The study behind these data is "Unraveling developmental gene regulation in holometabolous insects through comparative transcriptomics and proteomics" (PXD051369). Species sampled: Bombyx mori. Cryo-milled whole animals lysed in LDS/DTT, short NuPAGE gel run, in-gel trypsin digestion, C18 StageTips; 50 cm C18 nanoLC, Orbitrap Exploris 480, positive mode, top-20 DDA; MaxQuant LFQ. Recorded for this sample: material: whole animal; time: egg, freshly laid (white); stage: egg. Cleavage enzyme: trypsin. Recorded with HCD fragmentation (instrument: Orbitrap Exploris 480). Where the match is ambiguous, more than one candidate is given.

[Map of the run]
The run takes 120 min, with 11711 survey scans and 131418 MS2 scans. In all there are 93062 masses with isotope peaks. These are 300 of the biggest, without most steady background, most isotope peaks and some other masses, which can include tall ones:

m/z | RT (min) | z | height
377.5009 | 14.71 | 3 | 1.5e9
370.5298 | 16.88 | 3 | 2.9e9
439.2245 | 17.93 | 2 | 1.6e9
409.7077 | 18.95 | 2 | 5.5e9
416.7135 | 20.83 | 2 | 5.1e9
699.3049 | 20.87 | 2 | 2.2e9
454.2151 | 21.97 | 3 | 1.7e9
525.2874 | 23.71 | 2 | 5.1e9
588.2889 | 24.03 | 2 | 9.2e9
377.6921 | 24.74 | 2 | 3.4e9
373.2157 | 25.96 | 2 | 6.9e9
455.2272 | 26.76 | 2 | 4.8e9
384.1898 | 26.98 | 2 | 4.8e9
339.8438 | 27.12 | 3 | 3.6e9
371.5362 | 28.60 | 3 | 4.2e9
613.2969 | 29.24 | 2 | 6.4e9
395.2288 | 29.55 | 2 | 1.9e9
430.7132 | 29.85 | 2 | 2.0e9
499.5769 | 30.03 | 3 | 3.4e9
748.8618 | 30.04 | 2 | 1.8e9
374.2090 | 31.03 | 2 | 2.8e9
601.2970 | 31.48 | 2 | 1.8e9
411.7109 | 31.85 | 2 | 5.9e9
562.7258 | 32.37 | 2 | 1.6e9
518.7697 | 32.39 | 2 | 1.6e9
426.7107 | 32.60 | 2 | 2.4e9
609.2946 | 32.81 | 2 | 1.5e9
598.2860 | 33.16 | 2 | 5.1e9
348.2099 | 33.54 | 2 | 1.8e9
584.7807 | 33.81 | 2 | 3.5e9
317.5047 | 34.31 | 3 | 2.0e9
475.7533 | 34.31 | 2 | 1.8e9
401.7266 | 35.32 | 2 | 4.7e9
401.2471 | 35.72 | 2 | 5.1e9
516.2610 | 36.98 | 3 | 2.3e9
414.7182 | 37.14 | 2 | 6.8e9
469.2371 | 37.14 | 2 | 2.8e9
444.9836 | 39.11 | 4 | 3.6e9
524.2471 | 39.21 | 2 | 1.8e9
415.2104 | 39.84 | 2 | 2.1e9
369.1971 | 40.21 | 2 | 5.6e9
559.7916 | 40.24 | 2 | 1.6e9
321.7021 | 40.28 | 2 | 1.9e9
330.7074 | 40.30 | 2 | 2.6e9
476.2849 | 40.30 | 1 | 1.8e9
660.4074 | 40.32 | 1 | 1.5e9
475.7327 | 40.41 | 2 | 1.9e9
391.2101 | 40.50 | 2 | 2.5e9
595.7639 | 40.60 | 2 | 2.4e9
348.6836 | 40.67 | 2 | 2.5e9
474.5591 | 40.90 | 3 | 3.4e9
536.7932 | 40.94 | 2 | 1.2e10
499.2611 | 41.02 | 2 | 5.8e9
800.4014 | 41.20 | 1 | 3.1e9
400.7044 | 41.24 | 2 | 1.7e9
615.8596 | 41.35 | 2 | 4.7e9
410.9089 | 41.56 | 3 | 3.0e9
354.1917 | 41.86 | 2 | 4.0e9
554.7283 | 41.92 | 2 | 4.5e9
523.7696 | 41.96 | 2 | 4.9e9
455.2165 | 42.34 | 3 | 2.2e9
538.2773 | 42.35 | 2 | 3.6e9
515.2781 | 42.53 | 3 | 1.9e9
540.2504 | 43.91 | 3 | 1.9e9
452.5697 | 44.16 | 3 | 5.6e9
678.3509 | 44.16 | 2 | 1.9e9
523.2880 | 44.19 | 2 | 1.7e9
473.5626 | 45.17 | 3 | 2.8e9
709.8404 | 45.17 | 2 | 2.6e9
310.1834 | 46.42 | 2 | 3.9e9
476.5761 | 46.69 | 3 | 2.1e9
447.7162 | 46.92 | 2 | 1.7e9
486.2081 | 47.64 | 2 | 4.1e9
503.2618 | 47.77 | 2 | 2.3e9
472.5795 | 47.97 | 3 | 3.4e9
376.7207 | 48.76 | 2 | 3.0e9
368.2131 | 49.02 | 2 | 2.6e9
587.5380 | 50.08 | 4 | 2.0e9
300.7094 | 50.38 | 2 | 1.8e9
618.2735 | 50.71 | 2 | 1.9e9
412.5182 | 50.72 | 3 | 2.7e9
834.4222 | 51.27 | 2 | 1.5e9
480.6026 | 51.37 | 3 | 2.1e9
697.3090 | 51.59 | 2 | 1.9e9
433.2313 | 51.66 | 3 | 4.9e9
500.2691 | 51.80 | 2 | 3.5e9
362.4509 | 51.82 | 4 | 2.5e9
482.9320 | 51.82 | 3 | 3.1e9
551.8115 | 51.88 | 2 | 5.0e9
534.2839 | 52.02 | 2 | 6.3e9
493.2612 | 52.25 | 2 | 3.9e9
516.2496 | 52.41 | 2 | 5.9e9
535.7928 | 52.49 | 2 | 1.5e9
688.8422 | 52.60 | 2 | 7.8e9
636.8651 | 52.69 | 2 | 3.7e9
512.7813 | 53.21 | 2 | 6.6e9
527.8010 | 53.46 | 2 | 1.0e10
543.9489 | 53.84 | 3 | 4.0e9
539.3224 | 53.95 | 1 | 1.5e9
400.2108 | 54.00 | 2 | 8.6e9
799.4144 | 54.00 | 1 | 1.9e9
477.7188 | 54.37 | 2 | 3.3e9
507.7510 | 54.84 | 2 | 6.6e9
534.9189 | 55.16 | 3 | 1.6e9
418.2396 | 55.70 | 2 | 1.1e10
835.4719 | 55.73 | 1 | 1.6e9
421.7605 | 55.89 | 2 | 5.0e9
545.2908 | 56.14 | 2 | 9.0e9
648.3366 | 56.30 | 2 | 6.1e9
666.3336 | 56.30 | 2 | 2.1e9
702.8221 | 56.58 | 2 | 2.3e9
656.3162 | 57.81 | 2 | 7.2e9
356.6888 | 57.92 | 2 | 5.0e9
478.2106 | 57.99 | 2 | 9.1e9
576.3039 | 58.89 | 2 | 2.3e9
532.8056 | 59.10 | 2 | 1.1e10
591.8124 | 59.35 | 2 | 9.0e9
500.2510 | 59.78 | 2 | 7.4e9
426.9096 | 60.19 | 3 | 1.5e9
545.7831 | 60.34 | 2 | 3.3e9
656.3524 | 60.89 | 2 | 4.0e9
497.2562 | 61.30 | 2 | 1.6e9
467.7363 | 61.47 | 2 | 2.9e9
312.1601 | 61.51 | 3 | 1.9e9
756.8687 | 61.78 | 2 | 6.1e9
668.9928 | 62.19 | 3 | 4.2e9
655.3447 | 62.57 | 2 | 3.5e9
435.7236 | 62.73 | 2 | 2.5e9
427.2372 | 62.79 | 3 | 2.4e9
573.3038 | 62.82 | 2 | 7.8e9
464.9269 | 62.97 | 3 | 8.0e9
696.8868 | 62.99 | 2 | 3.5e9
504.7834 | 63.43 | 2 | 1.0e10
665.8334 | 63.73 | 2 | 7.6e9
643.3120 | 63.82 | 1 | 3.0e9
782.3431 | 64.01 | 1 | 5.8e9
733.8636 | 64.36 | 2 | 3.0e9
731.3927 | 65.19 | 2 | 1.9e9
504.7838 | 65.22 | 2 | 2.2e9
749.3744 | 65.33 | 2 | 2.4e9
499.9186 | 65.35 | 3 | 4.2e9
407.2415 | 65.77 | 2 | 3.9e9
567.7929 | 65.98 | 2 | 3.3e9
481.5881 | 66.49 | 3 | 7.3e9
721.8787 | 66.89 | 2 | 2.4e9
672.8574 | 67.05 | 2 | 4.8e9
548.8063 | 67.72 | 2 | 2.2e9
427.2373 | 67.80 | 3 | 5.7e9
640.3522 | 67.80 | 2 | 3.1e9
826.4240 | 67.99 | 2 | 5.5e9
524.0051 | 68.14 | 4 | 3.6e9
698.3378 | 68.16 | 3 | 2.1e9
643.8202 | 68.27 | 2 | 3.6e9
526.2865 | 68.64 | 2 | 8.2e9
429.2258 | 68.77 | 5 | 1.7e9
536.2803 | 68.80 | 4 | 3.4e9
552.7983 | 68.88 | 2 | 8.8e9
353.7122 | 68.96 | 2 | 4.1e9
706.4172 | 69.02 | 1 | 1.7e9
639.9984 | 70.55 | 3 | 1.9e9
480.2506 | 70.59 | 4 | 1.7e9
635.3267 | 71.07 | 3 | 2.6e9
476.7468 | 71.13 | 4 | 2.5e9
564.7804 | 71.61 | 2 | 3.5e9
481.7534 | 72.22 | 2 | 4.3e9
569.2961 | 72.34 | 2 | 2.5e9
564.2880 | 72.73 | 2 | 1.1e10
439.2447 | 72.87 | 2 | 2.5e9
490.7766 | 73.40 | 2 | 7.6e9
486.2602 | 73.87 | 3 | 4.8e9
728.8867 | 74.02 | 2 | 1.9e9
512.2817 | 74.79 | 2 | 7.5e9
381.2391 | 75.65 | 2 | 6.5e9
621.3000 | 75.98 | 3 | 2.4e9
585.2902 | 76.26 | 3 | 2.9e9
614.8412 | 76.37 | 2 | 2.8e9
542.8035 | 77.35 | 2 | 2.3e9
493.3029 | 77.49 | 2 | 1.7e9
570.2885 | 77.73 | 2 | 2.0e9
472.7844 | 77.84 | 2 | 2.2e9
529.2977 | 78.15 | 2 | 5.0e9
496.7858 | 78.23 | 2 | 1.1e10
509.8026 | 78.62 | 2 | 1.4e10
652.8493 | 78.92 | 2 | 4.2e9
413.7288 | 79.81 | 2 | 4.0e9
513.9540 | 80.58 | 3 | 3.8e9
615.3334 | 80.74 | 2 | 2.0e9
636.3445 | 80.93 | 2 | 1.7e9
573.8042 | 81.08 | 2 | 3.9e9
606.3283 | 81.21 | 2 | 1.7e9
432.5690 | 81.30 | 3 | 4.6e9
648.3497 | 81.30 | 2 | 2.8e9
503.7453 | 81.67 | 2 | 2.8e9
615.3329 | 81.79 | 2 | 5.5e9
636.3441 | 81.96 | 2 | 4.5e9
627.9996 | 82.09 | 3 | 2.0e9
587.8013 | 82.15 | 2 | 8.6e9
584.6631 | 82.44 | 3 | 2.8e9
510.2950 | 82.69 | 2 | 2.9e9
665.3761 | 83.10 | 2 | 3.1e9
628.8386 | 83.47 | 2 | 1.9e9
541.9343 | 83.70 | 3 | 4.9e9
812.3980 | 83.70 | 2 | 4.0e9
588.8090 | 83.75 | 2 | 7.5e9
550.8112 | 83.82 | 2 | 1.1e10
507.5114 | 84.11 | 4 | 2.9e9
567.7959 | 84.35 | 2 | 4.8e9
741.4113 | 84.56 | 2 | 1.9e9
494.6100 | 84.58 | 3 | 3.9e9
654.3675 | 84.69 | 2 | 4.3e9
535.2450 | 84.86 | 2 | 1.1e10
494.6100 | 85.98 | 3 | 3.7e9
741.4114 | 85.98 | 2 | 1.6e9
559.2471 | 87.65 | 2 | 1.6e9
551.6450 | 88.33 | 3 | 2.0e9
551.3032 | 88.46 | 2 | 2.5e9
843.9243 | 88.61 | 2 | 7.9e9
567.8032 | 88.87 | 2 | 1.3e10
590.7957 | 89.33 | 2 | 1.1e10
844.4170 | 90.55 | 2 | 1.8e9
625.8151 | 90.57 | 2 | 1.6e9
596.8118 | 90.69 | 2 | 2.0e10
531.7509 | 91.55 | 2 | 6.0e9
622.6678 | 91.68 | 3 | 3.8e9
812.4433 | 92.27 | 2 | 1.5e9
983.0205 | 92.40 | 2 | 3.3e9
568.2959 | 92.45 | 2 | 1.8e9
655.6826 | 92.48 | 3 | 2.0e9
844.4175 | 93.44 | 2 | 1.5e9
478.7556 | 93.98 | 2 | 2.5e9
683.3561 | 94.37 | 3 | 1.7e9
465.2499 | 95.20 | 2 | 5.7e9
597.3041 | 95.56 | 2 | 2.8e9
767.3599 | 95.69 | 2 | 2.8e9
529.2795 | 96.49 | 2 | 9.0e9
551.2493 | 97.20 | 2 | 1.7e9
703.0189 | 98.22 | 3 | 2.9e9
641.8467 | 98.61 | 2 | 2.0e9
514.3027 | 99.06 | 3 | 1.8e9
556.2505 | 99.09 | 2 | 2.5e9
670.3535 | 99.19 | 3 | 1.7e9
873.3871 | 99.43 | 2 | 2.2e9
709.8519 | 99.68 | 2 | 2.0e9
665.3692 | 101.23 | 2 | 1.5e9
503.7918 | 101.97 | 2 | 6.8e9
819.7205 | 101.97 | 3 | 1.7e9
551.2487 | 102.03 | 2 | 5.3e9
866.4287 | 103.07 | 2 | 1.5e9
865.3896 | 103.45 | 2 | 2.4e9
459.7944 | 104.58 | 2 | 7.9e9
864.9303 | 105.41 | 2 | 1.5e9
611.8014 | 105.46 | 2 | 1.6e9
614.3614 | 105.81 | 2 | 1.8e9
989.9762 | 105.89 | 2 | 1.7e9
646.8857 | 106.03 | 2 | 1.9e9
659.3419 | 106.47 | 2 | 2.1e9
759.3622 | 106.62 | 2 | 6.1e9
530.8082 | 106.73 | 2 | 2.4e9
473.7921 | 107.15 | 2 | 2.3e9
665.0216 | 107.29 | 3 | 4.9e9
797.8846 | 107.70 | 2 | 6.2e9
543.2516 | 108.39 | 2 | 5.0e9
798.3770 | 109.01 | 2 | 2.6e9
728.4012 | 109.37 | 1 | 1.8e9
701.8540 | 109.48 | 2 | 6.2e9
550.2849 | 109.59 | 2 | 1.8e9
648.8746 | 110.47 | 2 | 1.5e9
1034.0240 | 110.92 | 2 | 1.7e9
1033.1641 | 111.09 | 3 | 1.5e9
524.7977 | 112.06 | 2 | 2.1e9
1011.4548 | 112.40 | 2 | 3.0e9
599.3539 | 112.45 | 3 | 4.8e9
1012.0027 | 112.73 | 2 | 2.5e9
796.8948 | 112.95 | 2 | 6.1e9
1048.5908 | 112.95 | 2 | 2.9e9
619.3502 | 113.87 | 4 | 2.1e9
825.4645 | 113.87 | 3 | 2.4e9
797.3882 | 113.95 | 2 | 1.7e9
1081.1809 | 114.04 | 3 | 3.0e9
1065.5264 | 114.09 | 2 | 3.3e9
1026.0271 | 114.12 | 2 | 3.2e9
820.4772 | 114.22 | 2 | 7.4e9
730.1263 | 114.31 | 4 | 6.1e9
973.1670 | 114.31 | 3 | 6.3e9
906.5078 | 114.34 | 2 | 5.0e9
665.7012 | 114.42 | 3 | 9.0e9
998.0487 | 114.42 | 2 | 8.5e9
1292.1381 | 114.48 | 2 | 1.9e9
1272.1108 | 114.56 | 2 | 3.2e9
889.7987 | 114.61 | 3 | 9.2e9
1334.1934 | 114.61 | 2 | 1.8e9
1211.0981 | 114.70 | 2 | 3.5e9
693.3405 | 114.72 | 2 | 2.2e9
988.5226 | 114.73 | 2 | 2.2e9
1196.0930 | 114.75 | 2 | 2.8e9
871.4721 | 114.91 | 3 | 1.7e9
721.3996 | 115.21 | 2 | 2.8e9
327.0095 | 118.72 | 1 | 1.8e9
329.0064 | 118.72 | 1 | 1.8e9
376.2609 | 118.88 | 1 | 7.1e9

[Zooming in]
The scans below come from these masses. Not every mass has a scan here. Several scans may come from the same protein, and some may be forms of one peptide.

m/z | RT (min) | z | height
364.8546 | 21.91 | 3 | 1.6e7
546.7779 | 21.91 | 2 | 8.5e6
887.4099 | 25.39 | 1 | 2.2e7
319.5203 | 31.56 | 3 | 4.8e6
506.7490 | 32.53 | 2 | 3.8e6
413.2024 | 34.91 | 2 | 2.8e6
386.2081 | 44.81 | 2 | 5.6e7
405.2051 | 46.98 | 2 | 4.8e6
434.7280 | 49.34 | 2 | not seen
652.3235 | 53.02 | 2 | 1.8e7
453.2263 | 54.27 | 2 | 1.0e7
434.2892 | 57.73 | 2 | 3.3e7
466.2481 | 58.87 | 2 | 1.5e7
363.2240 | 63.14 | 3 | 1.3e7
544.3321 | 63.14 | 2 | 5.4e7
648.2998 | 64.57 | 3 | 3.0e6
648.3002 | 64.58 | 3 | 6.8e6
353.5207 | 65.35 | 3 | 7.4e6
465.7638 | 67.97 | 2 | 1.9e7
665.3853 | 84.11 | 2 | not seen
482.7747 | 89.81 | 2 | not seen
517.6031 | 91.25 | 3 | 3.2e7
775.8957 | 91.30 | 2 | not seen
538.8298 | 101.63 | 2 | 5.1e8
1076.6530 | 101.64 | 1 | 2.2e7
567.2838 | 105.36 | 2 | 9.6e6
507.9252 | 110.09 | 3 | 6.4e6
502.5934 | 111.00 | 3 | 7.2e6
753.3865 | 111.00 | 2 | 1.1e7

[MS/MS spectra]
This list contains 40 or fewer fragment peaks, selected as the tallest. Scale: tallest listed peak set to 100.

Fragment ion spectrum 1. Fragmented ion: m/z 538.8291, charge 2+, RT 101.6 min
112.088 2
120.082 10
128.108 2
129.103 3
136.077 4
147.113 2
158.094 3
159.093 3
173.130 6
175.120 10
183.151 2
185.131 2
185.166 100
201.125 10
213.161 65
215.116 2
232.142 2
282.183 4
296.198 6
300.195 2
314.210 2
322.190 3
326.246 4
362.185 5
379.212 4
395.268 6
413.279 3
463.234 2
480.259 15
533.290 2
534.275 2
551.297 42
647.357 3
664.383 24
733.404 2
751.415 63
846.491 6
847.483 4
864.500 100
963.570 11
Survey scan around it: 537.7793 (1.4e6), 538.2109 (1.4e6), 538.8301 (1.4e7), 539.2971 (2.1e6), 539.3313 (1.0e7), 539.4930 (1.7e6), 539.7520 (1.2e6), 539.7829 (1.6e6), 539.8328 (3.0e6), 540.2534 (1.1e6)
Candidate: IVLSIATFGR [near certain]
Assignments:
  175.120 y1
  232.142 y2
  379.212 y3
  480.259 y4
  551.297 y5
  664.383 y6
  751.415 y7
  864.500 y8
  963.570 y9
  213.161 b2
  326.246 b3
  413.279 b4
  158.094 y1-17
  215.116 y2-17
  362.185 y3-17
  463.234 y4-17
  533.290 y5-18
  534.275 y5-17
  647.357 y6-17
  733.404 y7-18
  846.491 y8-18
  395.268 b4-18
  185.166 a2
  173.130 int LS-28
  185.131 int IA
  201.125 int LS
  282.183 int VLS-18
  296.198 int LSI-18
  300.195 int VLS
  314.210 int LSI
  112.088 Imm-R-17
  120.082 Imm-F

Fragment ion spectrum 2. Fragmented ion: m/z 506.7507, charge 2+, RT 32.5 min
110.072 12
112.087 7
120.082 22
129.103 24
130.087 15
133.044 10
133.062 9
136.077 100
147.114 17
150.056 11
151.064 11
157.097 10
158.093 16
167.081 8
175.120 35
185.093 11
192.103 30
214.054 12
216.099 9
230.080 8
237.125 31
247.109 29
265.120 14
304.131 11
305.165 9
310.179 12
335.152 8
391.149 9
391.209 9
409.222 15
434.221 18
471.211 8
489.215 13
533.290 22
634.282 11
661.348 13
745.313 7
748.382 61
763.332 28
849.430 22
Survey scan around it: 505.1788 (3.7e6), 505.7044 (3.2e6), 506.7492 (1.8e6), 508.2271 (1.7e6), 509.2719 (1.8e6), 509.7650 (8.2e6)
Candidate: YTSQVVC[Carbamidomethyl]R [near certain]
Assignments:
  175.120 y1
  335.152 y2
  434.221 y3
  533.290 y4
  661.348 y5
  748.382 y6
  849.430 y7
  265.120 b2
  158.093 y1-17
  247.109 b2-18
  237.125 a2
  216.099 int SQ
  112.087 Imm-R-17
  133.044 Imm-C(cam)
  136.077 Imm-Y

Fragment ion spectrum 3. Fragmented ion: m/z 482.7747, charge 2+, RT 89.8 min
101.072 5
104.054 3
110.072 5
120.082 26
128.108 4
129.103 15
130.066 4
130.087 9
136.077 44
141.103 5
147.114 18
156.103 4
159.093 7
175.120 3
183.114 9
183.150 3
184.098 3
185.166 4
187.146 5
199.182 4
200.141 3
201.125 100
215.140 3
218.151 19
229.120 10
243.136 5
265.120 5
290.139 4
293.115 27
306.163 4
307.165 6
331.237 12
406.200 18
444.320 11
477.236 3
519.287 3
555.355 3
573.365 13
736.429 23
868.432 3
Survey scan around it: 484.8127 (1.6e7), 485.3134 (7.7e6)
Candidate: DLYEIIAK [near certain]
Assignments:
  147.114 y1
  218.151 y2
  331.237 y3
  444.320 y4
  573.365 y5
  736.429 y6
  229.120 b2
  129.103 y1-18
  130.087 y1-17
  200.141 y2-18
  555.355 y5-18
  201.125 a2
  215.140 int EI-28
  243.136 int EI
  265.120 int YE-28
  293.115 int YE
  406.200 int LYE
  519.287 int LYEI
  136.077 Imm-Y

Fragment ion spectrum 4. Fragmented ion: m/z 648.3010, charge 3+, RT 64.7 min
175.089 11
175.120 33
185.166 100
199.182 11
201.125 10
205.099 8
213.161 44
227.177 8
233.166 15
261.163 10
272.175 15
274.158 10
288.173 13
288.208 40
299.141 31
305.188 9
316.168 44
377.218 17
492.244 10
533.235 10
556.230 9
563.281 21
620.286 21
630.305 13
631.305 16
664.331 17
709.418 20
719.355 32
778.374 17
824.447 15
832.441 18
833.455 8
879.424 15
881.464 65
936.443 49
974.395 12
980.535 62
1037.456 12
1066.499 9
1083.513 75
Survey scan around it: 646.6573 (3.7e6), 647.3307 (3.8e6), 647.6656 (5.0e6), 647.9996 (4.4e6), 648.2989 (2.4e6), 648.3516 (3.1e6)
Candidate: EGDLHSDGYHLVGC[Carbamidomethyl]DLR [very likely]
Assignments:
  175.120 y1
  288.208 y2
  620.286 y5
  719.355 y6
  832.441 y7
  974.395 b9
  556.230 b10^2
Likely interfering peptide: VIFGTNTADTTR (2+), giving b2 213.161, y3 377.218, y4 492.244, y5 563.281, y6 664.331, y7 778.374, y8 879.424, y9 936.443, y10 1083.513

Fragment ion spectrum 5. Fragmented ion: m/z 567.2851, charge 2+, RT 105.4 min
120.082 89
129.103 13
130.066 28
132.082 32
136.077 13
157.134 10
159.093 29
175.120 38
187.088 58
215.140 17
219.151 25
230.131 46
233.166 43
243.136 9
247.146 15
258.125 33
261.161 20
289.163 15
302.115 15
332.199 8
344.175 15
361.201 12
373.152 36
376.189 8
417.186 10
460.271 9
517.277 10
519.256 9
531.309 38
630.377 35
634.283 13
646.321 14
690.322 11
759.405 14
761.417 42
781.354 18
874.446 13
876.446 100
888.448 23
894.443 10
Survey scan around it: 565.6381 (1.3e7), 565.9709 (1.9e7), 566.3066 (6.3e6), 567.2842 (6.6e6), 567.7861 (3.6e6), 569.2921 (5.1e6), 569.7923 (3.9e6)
Candidate: AWDMVAVWR [near certain]
Assignments:
  175.120 y1
  361.201 y2
  460.271 y3
  531.309 y4
  630.377 y5
  761.417 y6
  876.446 y7
  258.125 b2
  373.152 b3
  344.175 y2-17
  230.131 a2
  302.115 int WD
  417.186 int DMVA
  159.093 Imm-W

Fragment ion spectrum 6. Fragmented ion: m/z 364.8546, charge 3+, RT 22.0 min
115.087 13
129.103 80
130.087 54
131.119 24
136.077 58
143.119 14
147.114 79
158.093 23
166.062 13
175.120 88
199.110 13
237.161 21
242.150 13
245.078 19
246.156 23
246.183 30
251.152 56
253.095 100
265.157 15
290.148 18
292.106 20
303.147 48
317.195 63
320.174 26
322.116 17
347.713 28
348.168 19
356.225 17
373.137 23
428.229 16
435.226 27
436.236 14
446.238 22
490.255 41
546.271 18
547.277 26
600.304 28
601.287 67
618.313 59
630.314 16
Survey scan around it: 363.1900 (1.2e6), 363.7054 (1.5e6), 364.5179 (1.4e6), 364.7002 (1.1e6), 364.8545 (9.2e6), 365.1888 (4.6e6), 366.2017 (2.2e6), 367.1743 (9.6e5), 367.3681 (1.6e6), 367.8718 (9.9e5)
Candidate: YRPETEAAR [near certain]
Assignments:
  175.120 y1
  246.156 y2
  317.195 y3
  446.238 y4
  320.174 b2
  546.271 b4
  158.093 y1-17
  428.229 y4-18
  303.147 b2-17
  136.077 Imm-Y

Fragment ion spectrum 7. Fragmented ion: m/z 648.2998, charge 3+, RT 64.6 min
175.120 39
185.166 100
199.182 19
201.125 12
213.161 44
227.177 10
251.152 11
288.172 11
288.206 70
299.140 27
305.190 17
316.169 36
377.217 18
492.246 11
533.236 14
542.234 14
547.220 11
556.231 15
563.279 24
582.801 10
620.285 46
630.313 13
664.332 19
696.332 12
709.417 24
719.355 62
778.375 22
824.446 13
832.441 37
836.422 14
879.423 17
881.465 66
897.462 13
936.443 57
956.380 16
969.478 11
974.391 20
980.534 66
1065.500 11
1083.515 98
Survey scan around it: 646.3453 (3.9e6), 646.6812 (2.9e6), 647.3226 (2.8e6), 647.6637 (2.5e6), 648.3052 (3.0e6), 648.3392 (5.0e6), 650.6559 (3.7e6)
The same precursor as scan 4 and at about the same time. Recurring here: that scan's b9, b10^2, y1, y2, y5, y6 and y7.
Candidate: EGDLHSDGYHLVGC[Carbamidomethyl]DLR [very likely]
Assignments:
  175.120 y1
  288.206 y2
  620.285 y5
  719.355 y6
  832.441 y7
  696.332 y12^2
  974.391 b9
  556.231 b10^2
  956.380 b9-18
  547.220 b10-18^2
Likely interfering peptide: VIFGTNTADTTR (2+), giving b2 213.161, y3 377.217, y4 492.246, y5 563.279, y6 664.332, y7 778.375, y8 879.423, y9 936.443, y10 1083.515

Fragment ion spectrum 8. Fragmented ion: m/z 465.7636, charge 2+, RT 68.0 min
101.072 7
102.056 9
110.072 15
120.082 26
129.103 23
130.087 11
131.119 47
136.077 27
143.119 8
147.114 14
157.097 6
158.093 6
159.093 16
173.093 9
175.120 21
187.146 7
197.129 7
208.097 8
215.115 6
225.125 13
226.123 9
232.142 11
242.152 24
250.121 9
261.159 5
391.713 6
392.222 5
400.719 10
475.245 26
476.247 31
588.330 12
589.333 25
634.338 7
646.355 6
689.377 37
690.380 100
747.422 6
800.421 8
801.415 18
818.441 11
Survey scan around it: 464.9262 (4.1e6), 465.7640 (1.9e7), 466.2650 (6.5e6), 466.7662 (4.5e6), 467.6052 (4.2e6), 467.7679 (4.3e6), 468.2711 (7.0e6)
Candidate: LQTLGWGR [near certain]
Assignments:
  175.120 y1
  232.142 y2
  475.245 y4
  588.330 y5
  689.377 y6
  242.152 b2
  158.093 y1-17
  215.115 y2-17
  225.125 b2-17
  101.072 Imm-Q
  159.093 Imm-W

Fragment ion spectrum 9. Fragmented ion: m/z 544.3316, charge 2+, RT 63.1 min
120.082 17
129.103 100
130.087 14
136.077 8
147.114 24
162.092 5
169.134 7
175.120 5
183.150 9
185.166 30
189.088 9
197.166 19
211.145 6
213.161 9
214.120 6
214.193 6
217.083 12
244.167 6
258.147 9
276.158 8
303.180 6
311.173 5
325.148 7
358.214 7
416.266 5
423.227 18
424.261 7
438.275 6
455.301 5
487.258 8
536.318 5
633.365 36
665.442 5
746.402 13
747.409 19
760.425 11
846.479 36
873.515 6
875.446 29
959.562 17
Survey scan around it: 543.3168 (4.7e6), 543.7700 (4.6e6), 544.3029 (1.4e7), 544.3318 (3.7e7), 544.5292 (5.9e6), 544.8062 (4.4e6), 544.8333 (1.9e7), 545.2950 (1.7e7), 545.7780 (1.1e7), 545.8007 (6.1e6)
Candidate: KIVNPLFEK [near certain]
Assignments:
  147.114 y1
  276.158 y2
  423.227 y3
  633.365 y5
  747.409 y6
  846.479 y7
  959.562 y8
  455.301 b4
  665.442 b6
  129.103 y1-18
  130.087 y1-17
  258.147 y2-18
  438.275 b4-17
  214.193 a2
  183.150 int PL-28
  185.166 int IV-28
  211.145 int PL
  213.161 int IV
  214.120 int VN
  311.173 int VNP
  358.214 int PLF
  424.261 int IVNP
  487.258 int PLFE
  120.082 Imm-F

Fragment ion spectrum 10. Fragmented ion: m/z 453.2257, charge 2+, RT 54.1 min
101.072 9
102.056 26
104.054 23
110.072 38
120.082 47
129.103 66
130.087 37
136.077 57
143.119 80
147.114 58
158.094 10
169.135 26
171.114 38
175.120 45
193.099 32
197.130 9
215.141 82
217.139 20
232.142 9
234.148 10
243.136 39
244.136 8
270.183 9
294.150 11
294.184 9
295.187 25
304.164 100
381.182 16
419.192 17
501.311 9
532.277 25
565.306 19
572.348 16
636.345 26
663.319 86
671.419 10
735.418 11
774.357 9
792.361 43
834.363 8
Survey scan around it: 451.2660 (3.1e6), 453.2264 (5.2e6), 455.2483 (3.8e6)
Candidate: LEMLDER [near certain]
Assignments:
  175.120 y1
  304.164 y2
  419.192 y3
  532.277 y4
  663.319 y5
  792.361 y6
  243.136 b2
  158.094 y1-17
  774.357 y6-18
  215.141 a2
  102.056 Imm-E
  104.054 Imm-M

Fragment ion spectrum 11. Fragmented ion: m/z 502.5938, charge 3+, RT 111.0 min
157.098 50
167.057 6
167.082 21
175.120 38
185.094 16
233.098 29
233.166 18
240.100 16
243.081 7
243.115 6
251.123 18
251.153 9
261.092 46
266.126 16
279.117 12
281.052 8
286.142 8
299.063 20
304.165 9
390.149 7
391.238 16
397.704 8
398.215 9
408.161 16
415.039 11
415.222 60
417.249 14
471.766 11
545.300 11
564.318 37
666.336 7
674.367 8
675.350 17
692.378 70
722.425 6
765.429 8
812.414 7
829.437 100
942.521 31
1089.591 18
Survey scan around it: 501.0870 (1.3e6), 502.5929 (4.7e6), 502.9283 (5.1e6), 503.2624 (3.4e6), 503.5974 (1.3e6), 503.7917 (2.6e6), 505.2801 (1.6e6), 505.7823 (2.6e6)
Candidate: GVEMFIHQFLER [near certain]
Assignments:
  175.120 y1
  304.165 y2
  417.249 y3
  564.318 y4
  692.378 y5
  829.437 y6
  415.222 y6^2
  942.521 y7
  471.766 y7^2
  1089.591 y8
  545.300 y8^2
  675.350 y10^2
  157.098 b2
  286.142 b3
  666.336 b11^2
  674.367 y5-18
  812.414 y6-17
  233.098 int EM-28
  243.081 int EM-18
  251.123 int MF-28
  251.153 int IH
  261.092 int EM
  266.126 int HQ
  279.117 int MF
  390.149 int EMF-18
  408.161 int EMF

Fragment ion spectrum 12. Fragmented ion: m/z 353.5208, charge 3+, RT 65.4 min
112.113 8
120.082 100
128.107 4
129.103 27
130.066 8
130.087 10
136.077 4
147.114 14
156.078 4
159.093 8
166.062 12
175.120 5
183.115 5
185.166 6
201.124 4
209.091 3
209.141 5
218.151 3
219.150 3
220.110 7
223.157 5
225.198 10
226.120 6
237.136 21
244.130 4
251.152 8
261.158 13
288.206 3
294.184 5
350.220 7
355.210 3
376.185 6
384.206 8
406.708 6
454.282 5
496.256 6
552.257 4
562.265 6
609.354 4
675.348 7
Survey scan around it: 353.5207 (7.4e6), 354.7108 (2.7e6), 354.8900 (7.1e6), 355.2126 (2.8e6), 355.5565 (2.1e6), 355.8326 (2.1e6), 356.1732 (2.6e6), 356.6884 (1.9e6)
Candidate: FVHLWDNK [near certain]
Assignments:
  147.114 y1
  261.158 y2
  376.185 y3
  562.265 y4
  675.348 y5
  406.708 y6^2
  384.206 b3
  129.103 y1-18
  130.087 y1-17
  244.130 y2-17
  219.150 a2
  209.141 int VH-28
  223.157 int HL-28
  237.136 int VH
  251.152 int HL
  350.220 int VHL
  552.257 int HLWD
  120.082 Imm-F
  159.093 Imm-W

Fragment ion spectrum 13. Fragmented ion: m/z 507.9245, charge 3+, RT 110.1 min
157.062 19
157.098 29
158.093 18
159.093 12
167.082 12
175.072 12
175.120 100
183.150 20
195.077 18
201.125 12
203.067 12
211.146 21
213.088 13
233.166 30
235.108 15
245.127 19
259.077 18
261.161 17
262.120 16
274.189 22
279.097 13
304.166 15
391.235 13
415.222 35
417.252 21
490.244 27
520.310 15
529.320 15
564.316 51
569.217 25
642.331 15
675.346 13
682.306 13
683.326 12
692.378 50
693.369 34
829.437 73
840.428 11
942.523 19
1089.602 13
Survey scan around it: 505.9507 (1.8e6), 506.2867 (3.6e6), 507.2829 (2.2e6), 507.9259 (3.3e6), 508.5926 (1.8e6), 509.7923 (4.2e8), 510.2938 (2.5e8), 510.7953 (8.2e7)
Compared with scan 11, the neutral mass is about 15.99 Da heavier. Shared peaks include that scan's y2, y3, y4, y5, y6, y6^2, y7 and y8.
Candidate: GVEM[Oxidation]FIHQFLER [near certain]
Assignments:
  175.120 y1
  304.166 y2
  417.252 y3
  564.316 y4
  692.378 y5
  829.437 y6
  415.222 y6^2
  942.523 y7
  1089.602 y8
  157.098 b2
  158.093 y1-17
  675.346 y5-17
  233.166 int FI-28
  261.161 int FI

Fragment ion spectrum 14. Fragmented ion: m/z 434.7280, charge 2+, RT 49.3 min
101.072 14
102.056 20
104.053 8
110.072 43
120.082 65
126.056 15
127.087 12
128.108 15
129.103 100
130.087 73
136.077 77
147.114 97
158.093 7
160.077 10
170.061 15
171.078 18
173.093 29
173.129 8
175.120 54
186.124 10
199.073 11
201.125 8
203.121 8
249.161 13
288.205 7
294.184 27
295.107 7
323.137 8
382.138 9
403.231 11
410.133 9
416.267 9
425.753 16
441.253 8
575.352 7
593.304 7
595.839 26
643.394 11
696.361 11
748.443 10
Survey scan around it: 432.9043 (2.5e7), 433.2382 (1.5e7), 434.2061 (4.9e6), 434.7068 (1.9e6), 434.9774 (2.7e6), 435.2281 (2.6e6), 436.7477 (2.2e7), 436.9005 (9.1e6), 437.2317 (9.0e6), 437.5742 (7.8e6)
Candidate: none found

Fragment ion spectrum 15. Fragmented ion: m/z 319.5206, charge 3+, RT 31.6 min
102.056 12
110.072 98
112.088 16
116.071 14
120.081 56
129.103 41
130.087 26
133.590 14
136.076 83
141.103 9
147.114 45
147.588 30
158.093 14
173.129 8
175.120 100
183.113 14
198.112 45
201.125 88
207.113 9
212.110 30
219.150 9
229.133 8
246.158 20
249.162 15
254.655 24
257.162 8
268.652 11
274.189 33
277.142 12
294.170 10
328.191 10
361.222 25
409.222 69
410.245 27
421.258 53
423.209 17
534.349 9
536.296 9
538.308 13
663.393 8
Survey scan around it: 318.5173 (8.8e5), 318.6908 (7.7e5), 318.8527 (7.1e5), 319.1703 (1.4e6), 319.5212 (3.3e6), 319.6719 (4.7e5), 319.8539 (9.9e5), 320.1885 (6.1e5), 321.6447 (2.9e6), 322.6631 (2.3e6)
Candidate: HREIFVR [near certain]
Assignments:
  175.120 y1
  274.189 y2
  421.258 y3
  663.393 y5
  410.245 y6^2
  294.170 b2
  147.588 b2^2
  423.209 b3
  212.110 b3^2
  536.296 b4
  268.652 b4^2
  158.093 y1-17
  257.162 y2-17
  277.142 b2-17
  102.056 Imm-E
  110.072 Imm-H
  112.088 Imm-R-17
  120.081 Imm-F

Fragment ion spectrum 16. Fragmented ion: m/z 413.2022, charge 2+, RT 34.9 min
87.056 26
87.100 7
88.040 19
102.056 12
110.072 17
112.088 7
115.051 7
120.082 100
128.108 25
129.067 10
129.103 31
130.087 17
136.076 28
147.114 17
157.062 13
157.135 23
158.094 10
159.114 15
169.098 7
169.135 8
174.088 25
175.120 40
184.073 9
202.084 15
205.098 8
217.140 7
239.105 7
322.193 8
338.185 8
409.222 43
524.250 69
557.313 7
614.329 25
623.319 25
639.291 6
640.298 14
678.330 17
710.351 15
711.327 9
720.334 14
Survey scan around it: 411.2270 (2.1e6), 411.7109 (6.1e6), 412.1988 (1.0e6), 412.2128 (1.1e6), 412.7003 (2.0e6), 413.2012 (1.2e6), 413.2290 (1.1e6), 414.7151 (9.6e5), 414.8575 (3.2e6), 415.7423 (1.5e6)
Candidate: FGEVM[Oxidation]AR [very likely]
Assignments:
  175.120 y1
  678.330 y6
  205.098 b2
  158.094 y1-17
  614.329 y6-64
  102.056 Imm-E
  112.088 Imm-R-17
  120.082 Imm-F

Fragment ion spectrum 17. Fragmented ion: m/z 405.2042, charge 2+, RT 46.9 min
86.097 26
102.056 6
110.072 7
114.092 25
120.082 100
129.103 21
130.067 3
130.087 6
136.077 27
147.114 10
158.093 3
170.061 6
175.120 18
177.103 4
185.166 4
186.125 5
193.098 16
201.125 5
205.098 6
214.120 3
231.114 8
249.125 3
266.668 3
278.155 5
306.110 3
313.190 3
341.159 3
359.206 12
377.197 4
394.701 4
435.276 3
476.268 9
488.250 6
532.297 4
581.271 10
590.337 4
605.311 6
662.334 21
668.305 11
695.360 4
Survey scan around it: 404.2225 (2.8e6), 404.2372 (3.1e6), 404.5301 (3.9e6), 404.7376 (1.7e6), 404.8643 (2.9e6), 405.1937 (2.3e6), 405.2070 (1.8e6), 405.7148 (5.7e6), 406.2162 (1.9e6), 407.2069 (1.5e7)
Compared with scan 16, this peptide measures about 16.00 Da lighter. The peaks in common include that scan's b2 and y1. Moved by the same mass: that scan's y6 to 662.334.
Candidate: FGEVMAR [near certain]
Assignments:
  175.120 y1
  377.197 y3
  476.268 y4
  605.311 y5
  662.334 y6
  205.098 b2
  158.093 y1-17
  177.103 a2
  102.056 Imm-E
  120.082 Imm-F

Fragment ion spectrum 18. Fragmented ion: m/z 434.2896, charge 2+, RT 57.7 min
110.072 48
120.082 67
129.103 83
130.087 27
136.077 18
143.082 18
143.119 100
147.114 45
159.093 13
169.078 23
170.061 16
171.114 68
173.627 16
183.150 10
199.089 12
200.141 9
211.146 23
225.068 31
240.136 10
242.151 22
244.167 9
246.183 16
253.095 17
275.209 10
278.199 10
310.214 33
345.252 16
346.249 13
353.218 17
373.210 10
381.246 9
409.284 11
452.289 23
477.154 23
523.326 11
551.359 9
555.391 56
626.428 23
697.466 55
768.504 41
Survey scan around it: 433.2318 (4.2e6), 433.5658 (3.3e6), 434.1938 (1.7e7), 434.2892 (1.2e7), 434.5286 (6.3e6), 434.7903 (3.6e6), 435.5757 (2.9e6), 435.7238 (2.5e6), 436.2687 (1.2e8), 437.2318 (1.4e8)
Candidate: VAAAPLVVK [near certain]
Assignments:
  147.114 y1
  246.183 y2
  345.252 y3
  555.391 y5
  278.199 y5^2
  626.428 y6
  697.466 y7
  768.504 y8
  171.114 b2
  242.151 b3
  523.326 b6
  129.103 y1-18
  130.087 y1-17
  143.119 a2
  143.082 int AA
  183.150 int PL-28
  211.146 int PL
  240.136 int AAP
  310.214 int PLV
  353.218 int AAPL
  409.284 int PLVV

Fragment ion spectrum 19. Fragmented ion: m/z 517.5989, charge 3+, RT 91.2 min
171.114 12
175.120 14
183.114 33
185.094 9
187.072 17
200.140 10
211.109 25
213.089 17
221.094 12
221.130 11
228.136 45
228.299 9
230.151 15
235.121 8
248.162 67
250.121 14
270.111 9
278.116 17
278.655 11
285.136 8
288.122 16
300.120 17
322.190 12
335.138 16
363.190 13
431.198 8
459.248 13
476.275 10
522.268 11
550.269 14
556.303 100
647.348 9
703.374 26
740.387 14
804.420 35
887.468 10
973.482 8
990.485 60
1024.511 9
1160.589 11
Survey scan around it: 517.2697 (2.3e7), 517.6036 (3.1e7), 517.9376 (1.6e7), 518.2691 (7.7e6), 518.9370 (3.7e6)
Candidate: LNYGLGETFPHFR [likely]
Assignments:
  175.120 y1
  322.190 y2
  459.248 y3
  556.303 y4
  278.655 y4^2
  703.374 y5
  804.420 y6
  990.485 y8
  1160.589 y10
  228.136 b2
  211.109 b2-17
  431.198 b4-17
  200.140 a2
  171.114 int GL
  187.072 int GE
  221.094 int YG
  235.121 int PH
  250.121 int NY-28
  270.111 int GET-18
  278.116 int NY
  285.136 int HF
  288.122 int GET
  335.138 int NYG

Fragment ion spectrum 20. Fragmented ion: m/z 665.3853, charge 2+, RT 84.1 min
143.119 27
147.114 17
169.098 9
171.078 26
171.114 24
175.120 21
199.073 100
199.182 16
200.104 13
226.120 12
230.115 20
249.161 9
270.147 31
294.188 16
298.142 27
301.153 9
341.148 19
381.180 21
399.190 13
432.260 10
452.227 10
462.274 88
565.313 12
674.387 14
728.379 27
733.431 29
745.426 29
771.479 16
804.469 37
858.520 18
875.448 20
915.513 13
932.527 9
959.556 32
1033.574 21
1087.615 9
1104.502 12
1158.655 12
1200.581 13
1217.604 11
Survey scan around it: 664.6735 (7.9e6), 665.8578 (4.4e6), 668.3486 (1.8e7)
Candidate: AVAQTLALEGLSR picked at isotope +1 [near certain]
Assignments:
  175.120 y1
  432.260 y4
  674.387 y6
  745.426 y7
  858.520 y8
  959.556 y9
  1087.615 y10
  1158.655 y11
  171.114 b2
  143.119 a2
  301.153 int AQT

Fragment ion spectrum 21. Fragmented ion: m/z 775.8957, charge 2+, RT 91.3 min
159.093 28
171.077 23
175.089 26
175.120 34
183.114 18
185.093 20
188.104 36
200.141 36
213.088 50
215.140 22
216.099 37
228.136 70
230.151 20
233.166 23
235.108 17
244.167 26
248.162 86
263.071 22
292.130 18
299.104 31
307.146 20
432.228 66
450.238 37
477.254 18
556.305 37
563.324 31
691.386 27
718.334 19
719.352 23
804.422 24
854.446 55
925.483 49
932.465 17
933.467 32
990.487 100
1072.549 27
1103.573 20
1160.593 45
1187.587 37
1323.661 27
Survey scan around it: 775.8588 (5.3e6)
Candidate: LNYGLGETFPHFR [likely]
Assignments:
  175.120 y1
  556.305 y4
  804.422 y6
  933.467 y7
  990.487 y8
  1103.573 y9
  1160.593 y10
  1323.661 y11
  719.352 y12^2
  228.136 b2
  200.141 a2

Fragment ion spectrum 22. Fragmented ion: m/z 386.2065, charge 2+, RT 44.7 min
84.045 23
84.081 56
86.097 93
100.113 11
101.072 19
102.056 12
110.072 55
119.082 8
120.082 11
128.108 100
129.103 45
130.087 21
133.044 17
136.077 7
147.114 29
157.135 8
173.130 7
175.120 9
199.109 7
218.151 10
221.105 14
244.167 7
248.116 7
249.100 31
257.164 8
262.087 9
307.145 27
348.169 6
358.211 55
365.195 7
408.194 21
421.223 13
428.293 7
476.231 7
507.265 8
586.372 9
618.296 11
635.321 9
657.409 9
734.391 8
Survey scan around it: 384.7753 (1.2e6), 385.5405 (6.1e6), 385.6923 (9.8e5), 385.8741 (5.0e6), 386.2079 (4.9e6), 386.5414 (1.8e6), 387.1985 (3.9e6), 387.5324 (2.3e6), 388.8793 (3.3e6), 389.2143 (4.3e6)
Candidate: no reliable match

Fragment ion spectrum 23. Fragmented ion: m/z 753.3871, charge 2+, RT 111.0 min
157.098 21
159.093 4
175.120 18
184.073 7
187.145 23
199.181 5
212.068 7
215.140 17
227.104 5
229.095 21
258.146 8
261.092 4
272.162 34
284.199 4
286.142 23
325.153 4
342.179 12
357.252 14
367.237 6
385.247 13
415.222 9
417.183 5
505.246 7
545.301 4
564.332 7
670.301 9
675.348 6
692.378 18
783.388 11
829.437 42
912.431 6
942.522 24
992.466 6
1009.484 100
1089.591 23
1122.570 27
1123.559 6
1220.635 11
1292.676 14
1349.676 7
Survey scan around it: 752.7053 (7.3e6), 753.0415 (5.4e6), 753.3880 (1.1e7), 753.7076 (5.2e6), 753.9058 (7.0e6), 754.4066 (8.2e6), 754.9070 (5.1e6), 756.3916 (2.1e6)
Same neutral mass as scan 11, at another charge and at about the same time. Recurring here: that scan's y1, y5, y6, y6^2, y7, y8, y8^2 and y10^2.
Candidate: GVEMFIHQFLER [near certain]
Assignments:
  175.120 y1
  692.378 y5
  829.437 y6
  415.222 y6^2
  942.522 y7
  1089.591 y8
  545.301 y8^2
  1220.635 y9
  1349.676 y10
  675.348 y10^2
  157.098 b2
  286.142 b3
  417.183 b4
  258.146 a3

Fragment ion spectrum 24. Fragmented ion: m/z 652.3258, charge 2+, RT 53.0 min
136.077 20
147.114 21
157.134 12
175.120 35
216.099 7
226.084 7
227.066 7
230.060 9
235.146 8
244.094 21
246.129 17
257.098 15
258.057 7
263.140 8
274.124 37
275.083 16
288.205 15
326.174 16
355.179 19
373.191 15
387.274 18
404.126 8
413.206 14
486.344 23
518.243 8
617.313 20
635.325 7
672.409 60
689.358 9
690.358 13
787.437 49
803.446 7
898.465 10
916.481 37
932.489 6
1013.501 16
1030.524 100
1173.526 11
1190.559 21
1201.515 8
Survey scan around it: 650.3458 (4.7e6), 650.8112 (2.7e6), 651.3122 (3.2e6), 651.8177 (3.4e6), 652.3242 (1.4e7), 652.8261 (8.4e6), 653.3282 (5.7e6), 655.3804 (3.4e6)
Candidate: IC[Carbamidomethyl]NEDGEVVIR [near certain]
Assignments:
  175.120 y1
  288.205 y2
  387.274 y3
  486.344 y4
  672.409 y6
  787.437 y7
  916.481 y8
  1030.524 y9
  1190.559 y10
  274.124 b2
  898.465 y8-18
  1013.501 y9-17
  1173.526 y10-17
  246.129 a2
  216.099 int NE-28
  226.084 int NE-18
  244.094 int NE
  275.083 int C[Carbamidomethyl]N
  404.126 int C[Carbamidomethyl]NE

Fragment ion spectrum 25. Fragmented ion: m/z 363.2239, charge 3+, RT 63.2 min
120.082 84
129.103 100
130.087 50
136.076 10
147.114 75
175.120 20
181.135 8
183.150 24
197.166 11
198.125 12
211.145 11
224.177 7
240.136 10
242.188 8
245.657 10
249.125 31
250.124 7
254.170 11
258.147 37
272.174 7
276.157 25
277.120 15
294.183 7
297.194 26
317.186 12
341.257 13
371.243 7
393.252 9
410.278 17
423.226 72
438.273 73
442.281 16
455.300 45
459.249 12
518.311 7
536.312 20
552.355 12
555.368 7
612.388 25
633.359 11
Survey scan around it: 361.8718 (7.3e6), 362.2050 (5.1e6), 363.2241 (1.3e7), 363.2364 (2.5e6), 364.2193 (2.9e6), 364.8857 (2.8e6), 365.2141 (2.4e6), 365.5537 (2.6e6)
The same neutral mass as scan 9, in a different charge state and at about the same time. Shared peaks include that scan's b4, y1, y2, y3 and y5.
Candidate: KIVNPLFEK [near certain]
Assignments:
  147.114 y1
  276.157 y2
  423.226 y3
  536.312 y4
  633.359 y5
  317.186 y5^2
  242.188 b2
  341.257 b3
  455.300 b4
  552.355 b5
  129.103 y1-18
  130.087 y1-17
  258.147 y2-18
  224.177 b2-18
  438.273 b4-17
  183.150 int PL-28
  211.145 int PL
  249.125 int FE-28
  277.120 int FE
  120.082 Imm-F

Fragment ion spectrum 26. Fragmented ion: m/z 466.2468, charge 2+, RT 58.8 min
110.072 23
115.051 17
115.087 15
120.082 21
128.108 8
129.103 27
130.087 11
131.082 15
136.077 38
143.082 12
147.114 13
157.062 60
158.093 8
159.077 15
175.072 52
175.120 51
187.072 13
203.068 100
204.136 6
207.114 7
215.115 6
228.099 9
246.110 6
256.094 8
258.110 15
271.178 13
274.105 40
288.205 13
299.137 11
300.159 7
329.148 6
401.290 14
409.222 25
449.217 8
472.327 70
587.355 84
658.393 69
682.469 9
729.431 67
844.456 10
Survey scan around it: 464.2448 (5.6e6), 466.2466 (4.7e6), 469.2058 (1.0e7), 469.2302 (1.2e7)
Candidate: SDAADALLR [near certain]
Assignments:
  175.120 y1
  288.205 y2
  401.290 y3
  472.327 y4
  587.355 y5
  658.393 y6
  729.431 y7
  844.456 y8
  203.068 b2
  274.105 b3
  158.093 y1-17
  271.178 y2-17
  256.094 b3-18
  175.072 a2
  246.110 a3
  115.087 int AA-28
  143.082 int AA
  159.077 int DA-28
  187.072 int DA
  258.110 int DAA
  300.159 int DAL
  329.148 int AADA

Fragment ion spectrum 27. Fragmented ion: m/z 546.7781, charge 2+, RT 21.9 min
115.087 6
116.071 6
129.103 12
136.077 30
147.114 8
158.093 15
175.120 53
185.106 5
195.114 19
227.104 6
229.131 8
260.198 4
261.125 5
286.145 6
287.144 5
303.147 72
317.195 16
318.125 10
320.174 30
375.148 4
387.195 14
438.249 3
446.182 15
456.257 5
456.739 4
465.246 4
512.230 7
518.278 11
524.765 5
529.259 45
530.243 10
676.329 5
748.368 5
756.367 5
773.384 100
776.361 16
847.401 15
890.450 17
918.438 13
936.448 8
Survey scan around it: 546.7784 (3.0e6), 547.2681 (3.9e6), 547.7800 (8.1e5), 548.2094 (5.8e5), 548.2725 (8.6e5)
The same neutral mass as scan 6, at another charge and at about the same time. Shared peaks include scan 6's b2, y1 and y3.
Candidate: YRPETEAAR [near certain]
Assignments:
  175.120 y1
  317.195 y3
  676.329 y6
  773.384 y7
  387.195 y7^2
  465.246 y8^2
  320.174 b2
  776.361 b6
  847.401 b7
  918.438 b8
  158.093 y1-17
  229.131 y2-17
  303.147 b2-17
  748.368 a6
  227.104 int PE
  136.077 Imm-Y

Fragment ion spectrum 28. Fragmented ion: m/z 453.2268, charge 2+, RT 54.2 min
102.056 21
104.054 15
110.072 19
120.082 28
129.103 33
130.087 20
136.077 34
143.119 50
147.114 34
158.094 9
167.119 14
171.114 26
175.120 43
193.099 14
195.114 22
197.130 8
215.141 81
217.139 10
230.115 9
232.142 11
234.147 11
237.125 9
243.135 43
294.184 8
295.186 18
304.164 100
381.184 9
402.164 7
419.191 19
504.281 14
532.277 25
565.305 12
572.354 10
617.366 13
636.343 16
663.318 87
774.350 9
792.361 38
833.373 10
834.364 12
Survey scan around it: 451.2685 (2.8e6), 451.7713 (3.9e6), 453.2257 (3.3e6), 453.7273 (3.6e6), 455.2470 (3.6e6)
The same precursor as scan 10 and at about the same time. Shared peaks include scan 10's b2, y1, y2, y3, y4, y5 and y6.
Candidate: LEMLDER [near certain]
Assignments:
  175.120 y1
  304.164 y2
  419.191 y3
  532.277 y4
  663.318 y5
  792.361 y6
  243.135 b2
  158.094 y1-17
  402.164 y3-17
  774.350 y6-18
  215.141 a2
  102.056 Imm-E
  104.054 Imm-M

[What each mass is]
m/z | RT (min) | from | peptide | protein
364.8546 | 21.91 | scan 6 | YRPETEAAR | RpL7A
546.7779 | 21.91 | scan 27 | YRPETEAAR | RpL7A
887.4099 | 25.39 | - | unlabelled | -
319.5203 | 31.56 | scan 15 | HREIFVR | COP9 signalosome complex subunit 3 (A0A8R2AN87)
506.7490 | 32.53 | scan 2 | YTSQVVC[Carbamidomethyl]R | COP9 signalosome complex subunit 3 (A0A8R2AN87)
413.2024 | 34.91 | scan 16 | FGEVM[Oxidation]AR | Leucine carboxyl methyltransferase 1 (A0A8R2DMN2)
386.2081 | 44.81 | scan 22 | unlabelled | -
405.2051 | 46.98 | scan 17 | FGEVMAR | Leucine carboxyl methyltransferase 1 (A0A8R2DMN2)
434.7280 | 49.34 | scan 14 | unlabelled | -
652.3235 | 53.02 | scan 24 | IC[Carbamidomethyl]NEDGEVVIR | Leucine carboxyl methyltransferase 1 (A0A8R2DMN2)
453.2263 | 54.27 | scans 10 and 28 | LEMLDER | Leucine carboxyl methyltransferase 1 (A0A8R2DMN2)
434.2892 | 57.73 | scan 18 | VAAAPLVVK | RpL7A
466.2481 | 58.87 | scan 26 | SDAADALLR | Leucine carboxyl methyltransferase 1 (A0A8R2DMN2)
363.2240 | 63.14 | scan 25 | KIVNPLFEK | RpL7A
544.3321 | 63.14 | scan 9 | KIVNPLFEK | RpL7A
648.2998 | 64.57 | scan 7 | EGDLHSDGYHLVGC[Carbamidomethyl]DLR | Leucine carboxyl methyltransferase 1 (A0A8R2DMN2)
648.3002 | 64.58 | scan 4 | EGDLHSDGYHLVGC[Carbamidomethyl]DLR | Leucine carboxyl methyltransferase 1 (A0A8R2DMN2)
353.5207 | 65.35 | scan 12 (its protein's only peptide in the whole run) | FVHLWDNK | Microvitellogenin-like (A0A8R2R0U4) (rests on one peptide)
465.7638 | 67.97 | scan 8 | LQTLGWGR | Leucine carboxyl methyltransferase 1 (A0A8R2DMN2)
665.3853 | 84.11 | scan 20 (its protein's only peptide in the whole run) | AVAQTLALEGLSR picked at isotope +1 | Microvitellogenin-like (A0A8R2R0U4) (rests on one peptide)
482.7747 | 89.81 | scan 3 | DLYEIIAK | COP9 signalosome complex subunit 3 (A0A8R2AN87)
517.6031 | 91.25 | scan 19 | LNYGLGETFPHFR (uncertain) | -
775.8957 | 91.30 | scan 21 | LNYGLGETFPHFR (uncertain) | -
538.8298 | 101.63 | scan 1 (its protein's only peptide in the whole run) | IVLSIATFGR | GH18 domain-containing protein (A0A8R2M2C1) (rests on one peptide)
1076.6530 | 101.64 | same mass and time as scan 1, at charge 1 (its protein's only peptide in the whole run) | IVLSIATFGR | GH18 domain-containing protein (A0A8R2M2C1) (rests on one peptide)
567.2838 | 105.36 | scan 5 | AWDMVAVWR | Leucine carboxyl methyltransferase 1 (A0A8R2DMN2)
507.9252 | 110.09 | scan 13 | GVEM[Oxidation]FIHQFLER | Leucine carboxyl methyltransferase 1 (A0A8R2DMN2)
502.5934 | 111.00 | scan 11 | GVEMFIHQFLER | Leucine carboxyl methyltransferase 1 (A0A8R2DMN2)
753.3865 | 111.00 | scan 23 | GVEMFIHQFLER | Leucine carboxyl methyltransferase 1 (A0A8R2DMN2)

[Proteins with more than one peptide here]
- Scans 2, 3 and 15: 3 peptides of COP9 signalosome complex subunit 3 (101742891, A0A8R2AN87). These scans cover residues 23-30, 248-255 and 277-283 of its 423 residues.
- Scans 4, 5, 7, 8, 10, 11, 13, 16, 17, 23, 24, 26 and 28: 8 peptides of Leucine carboxyl methyltransferase 1 (A0A8R2DMN2). These scans cover residues 62-73, 130-157, 188-196, 219-225, 250-257, 260-268 and 281-287 of its 315 residues.
- Scans 6, 9, 18, 25 and 27: 3 peptides of 60S ribosomal protein L7a (RpL7A, Q5UAT3). These scans cover residues 14-22, 28-36 and 104-112 of its 268 residues.
- Scans 12 and 20: 2 peptides of Microvitellogenin-like (A0A8R2R0U4). These scans cover residues 49-61 and 154-161 of its 262 residues.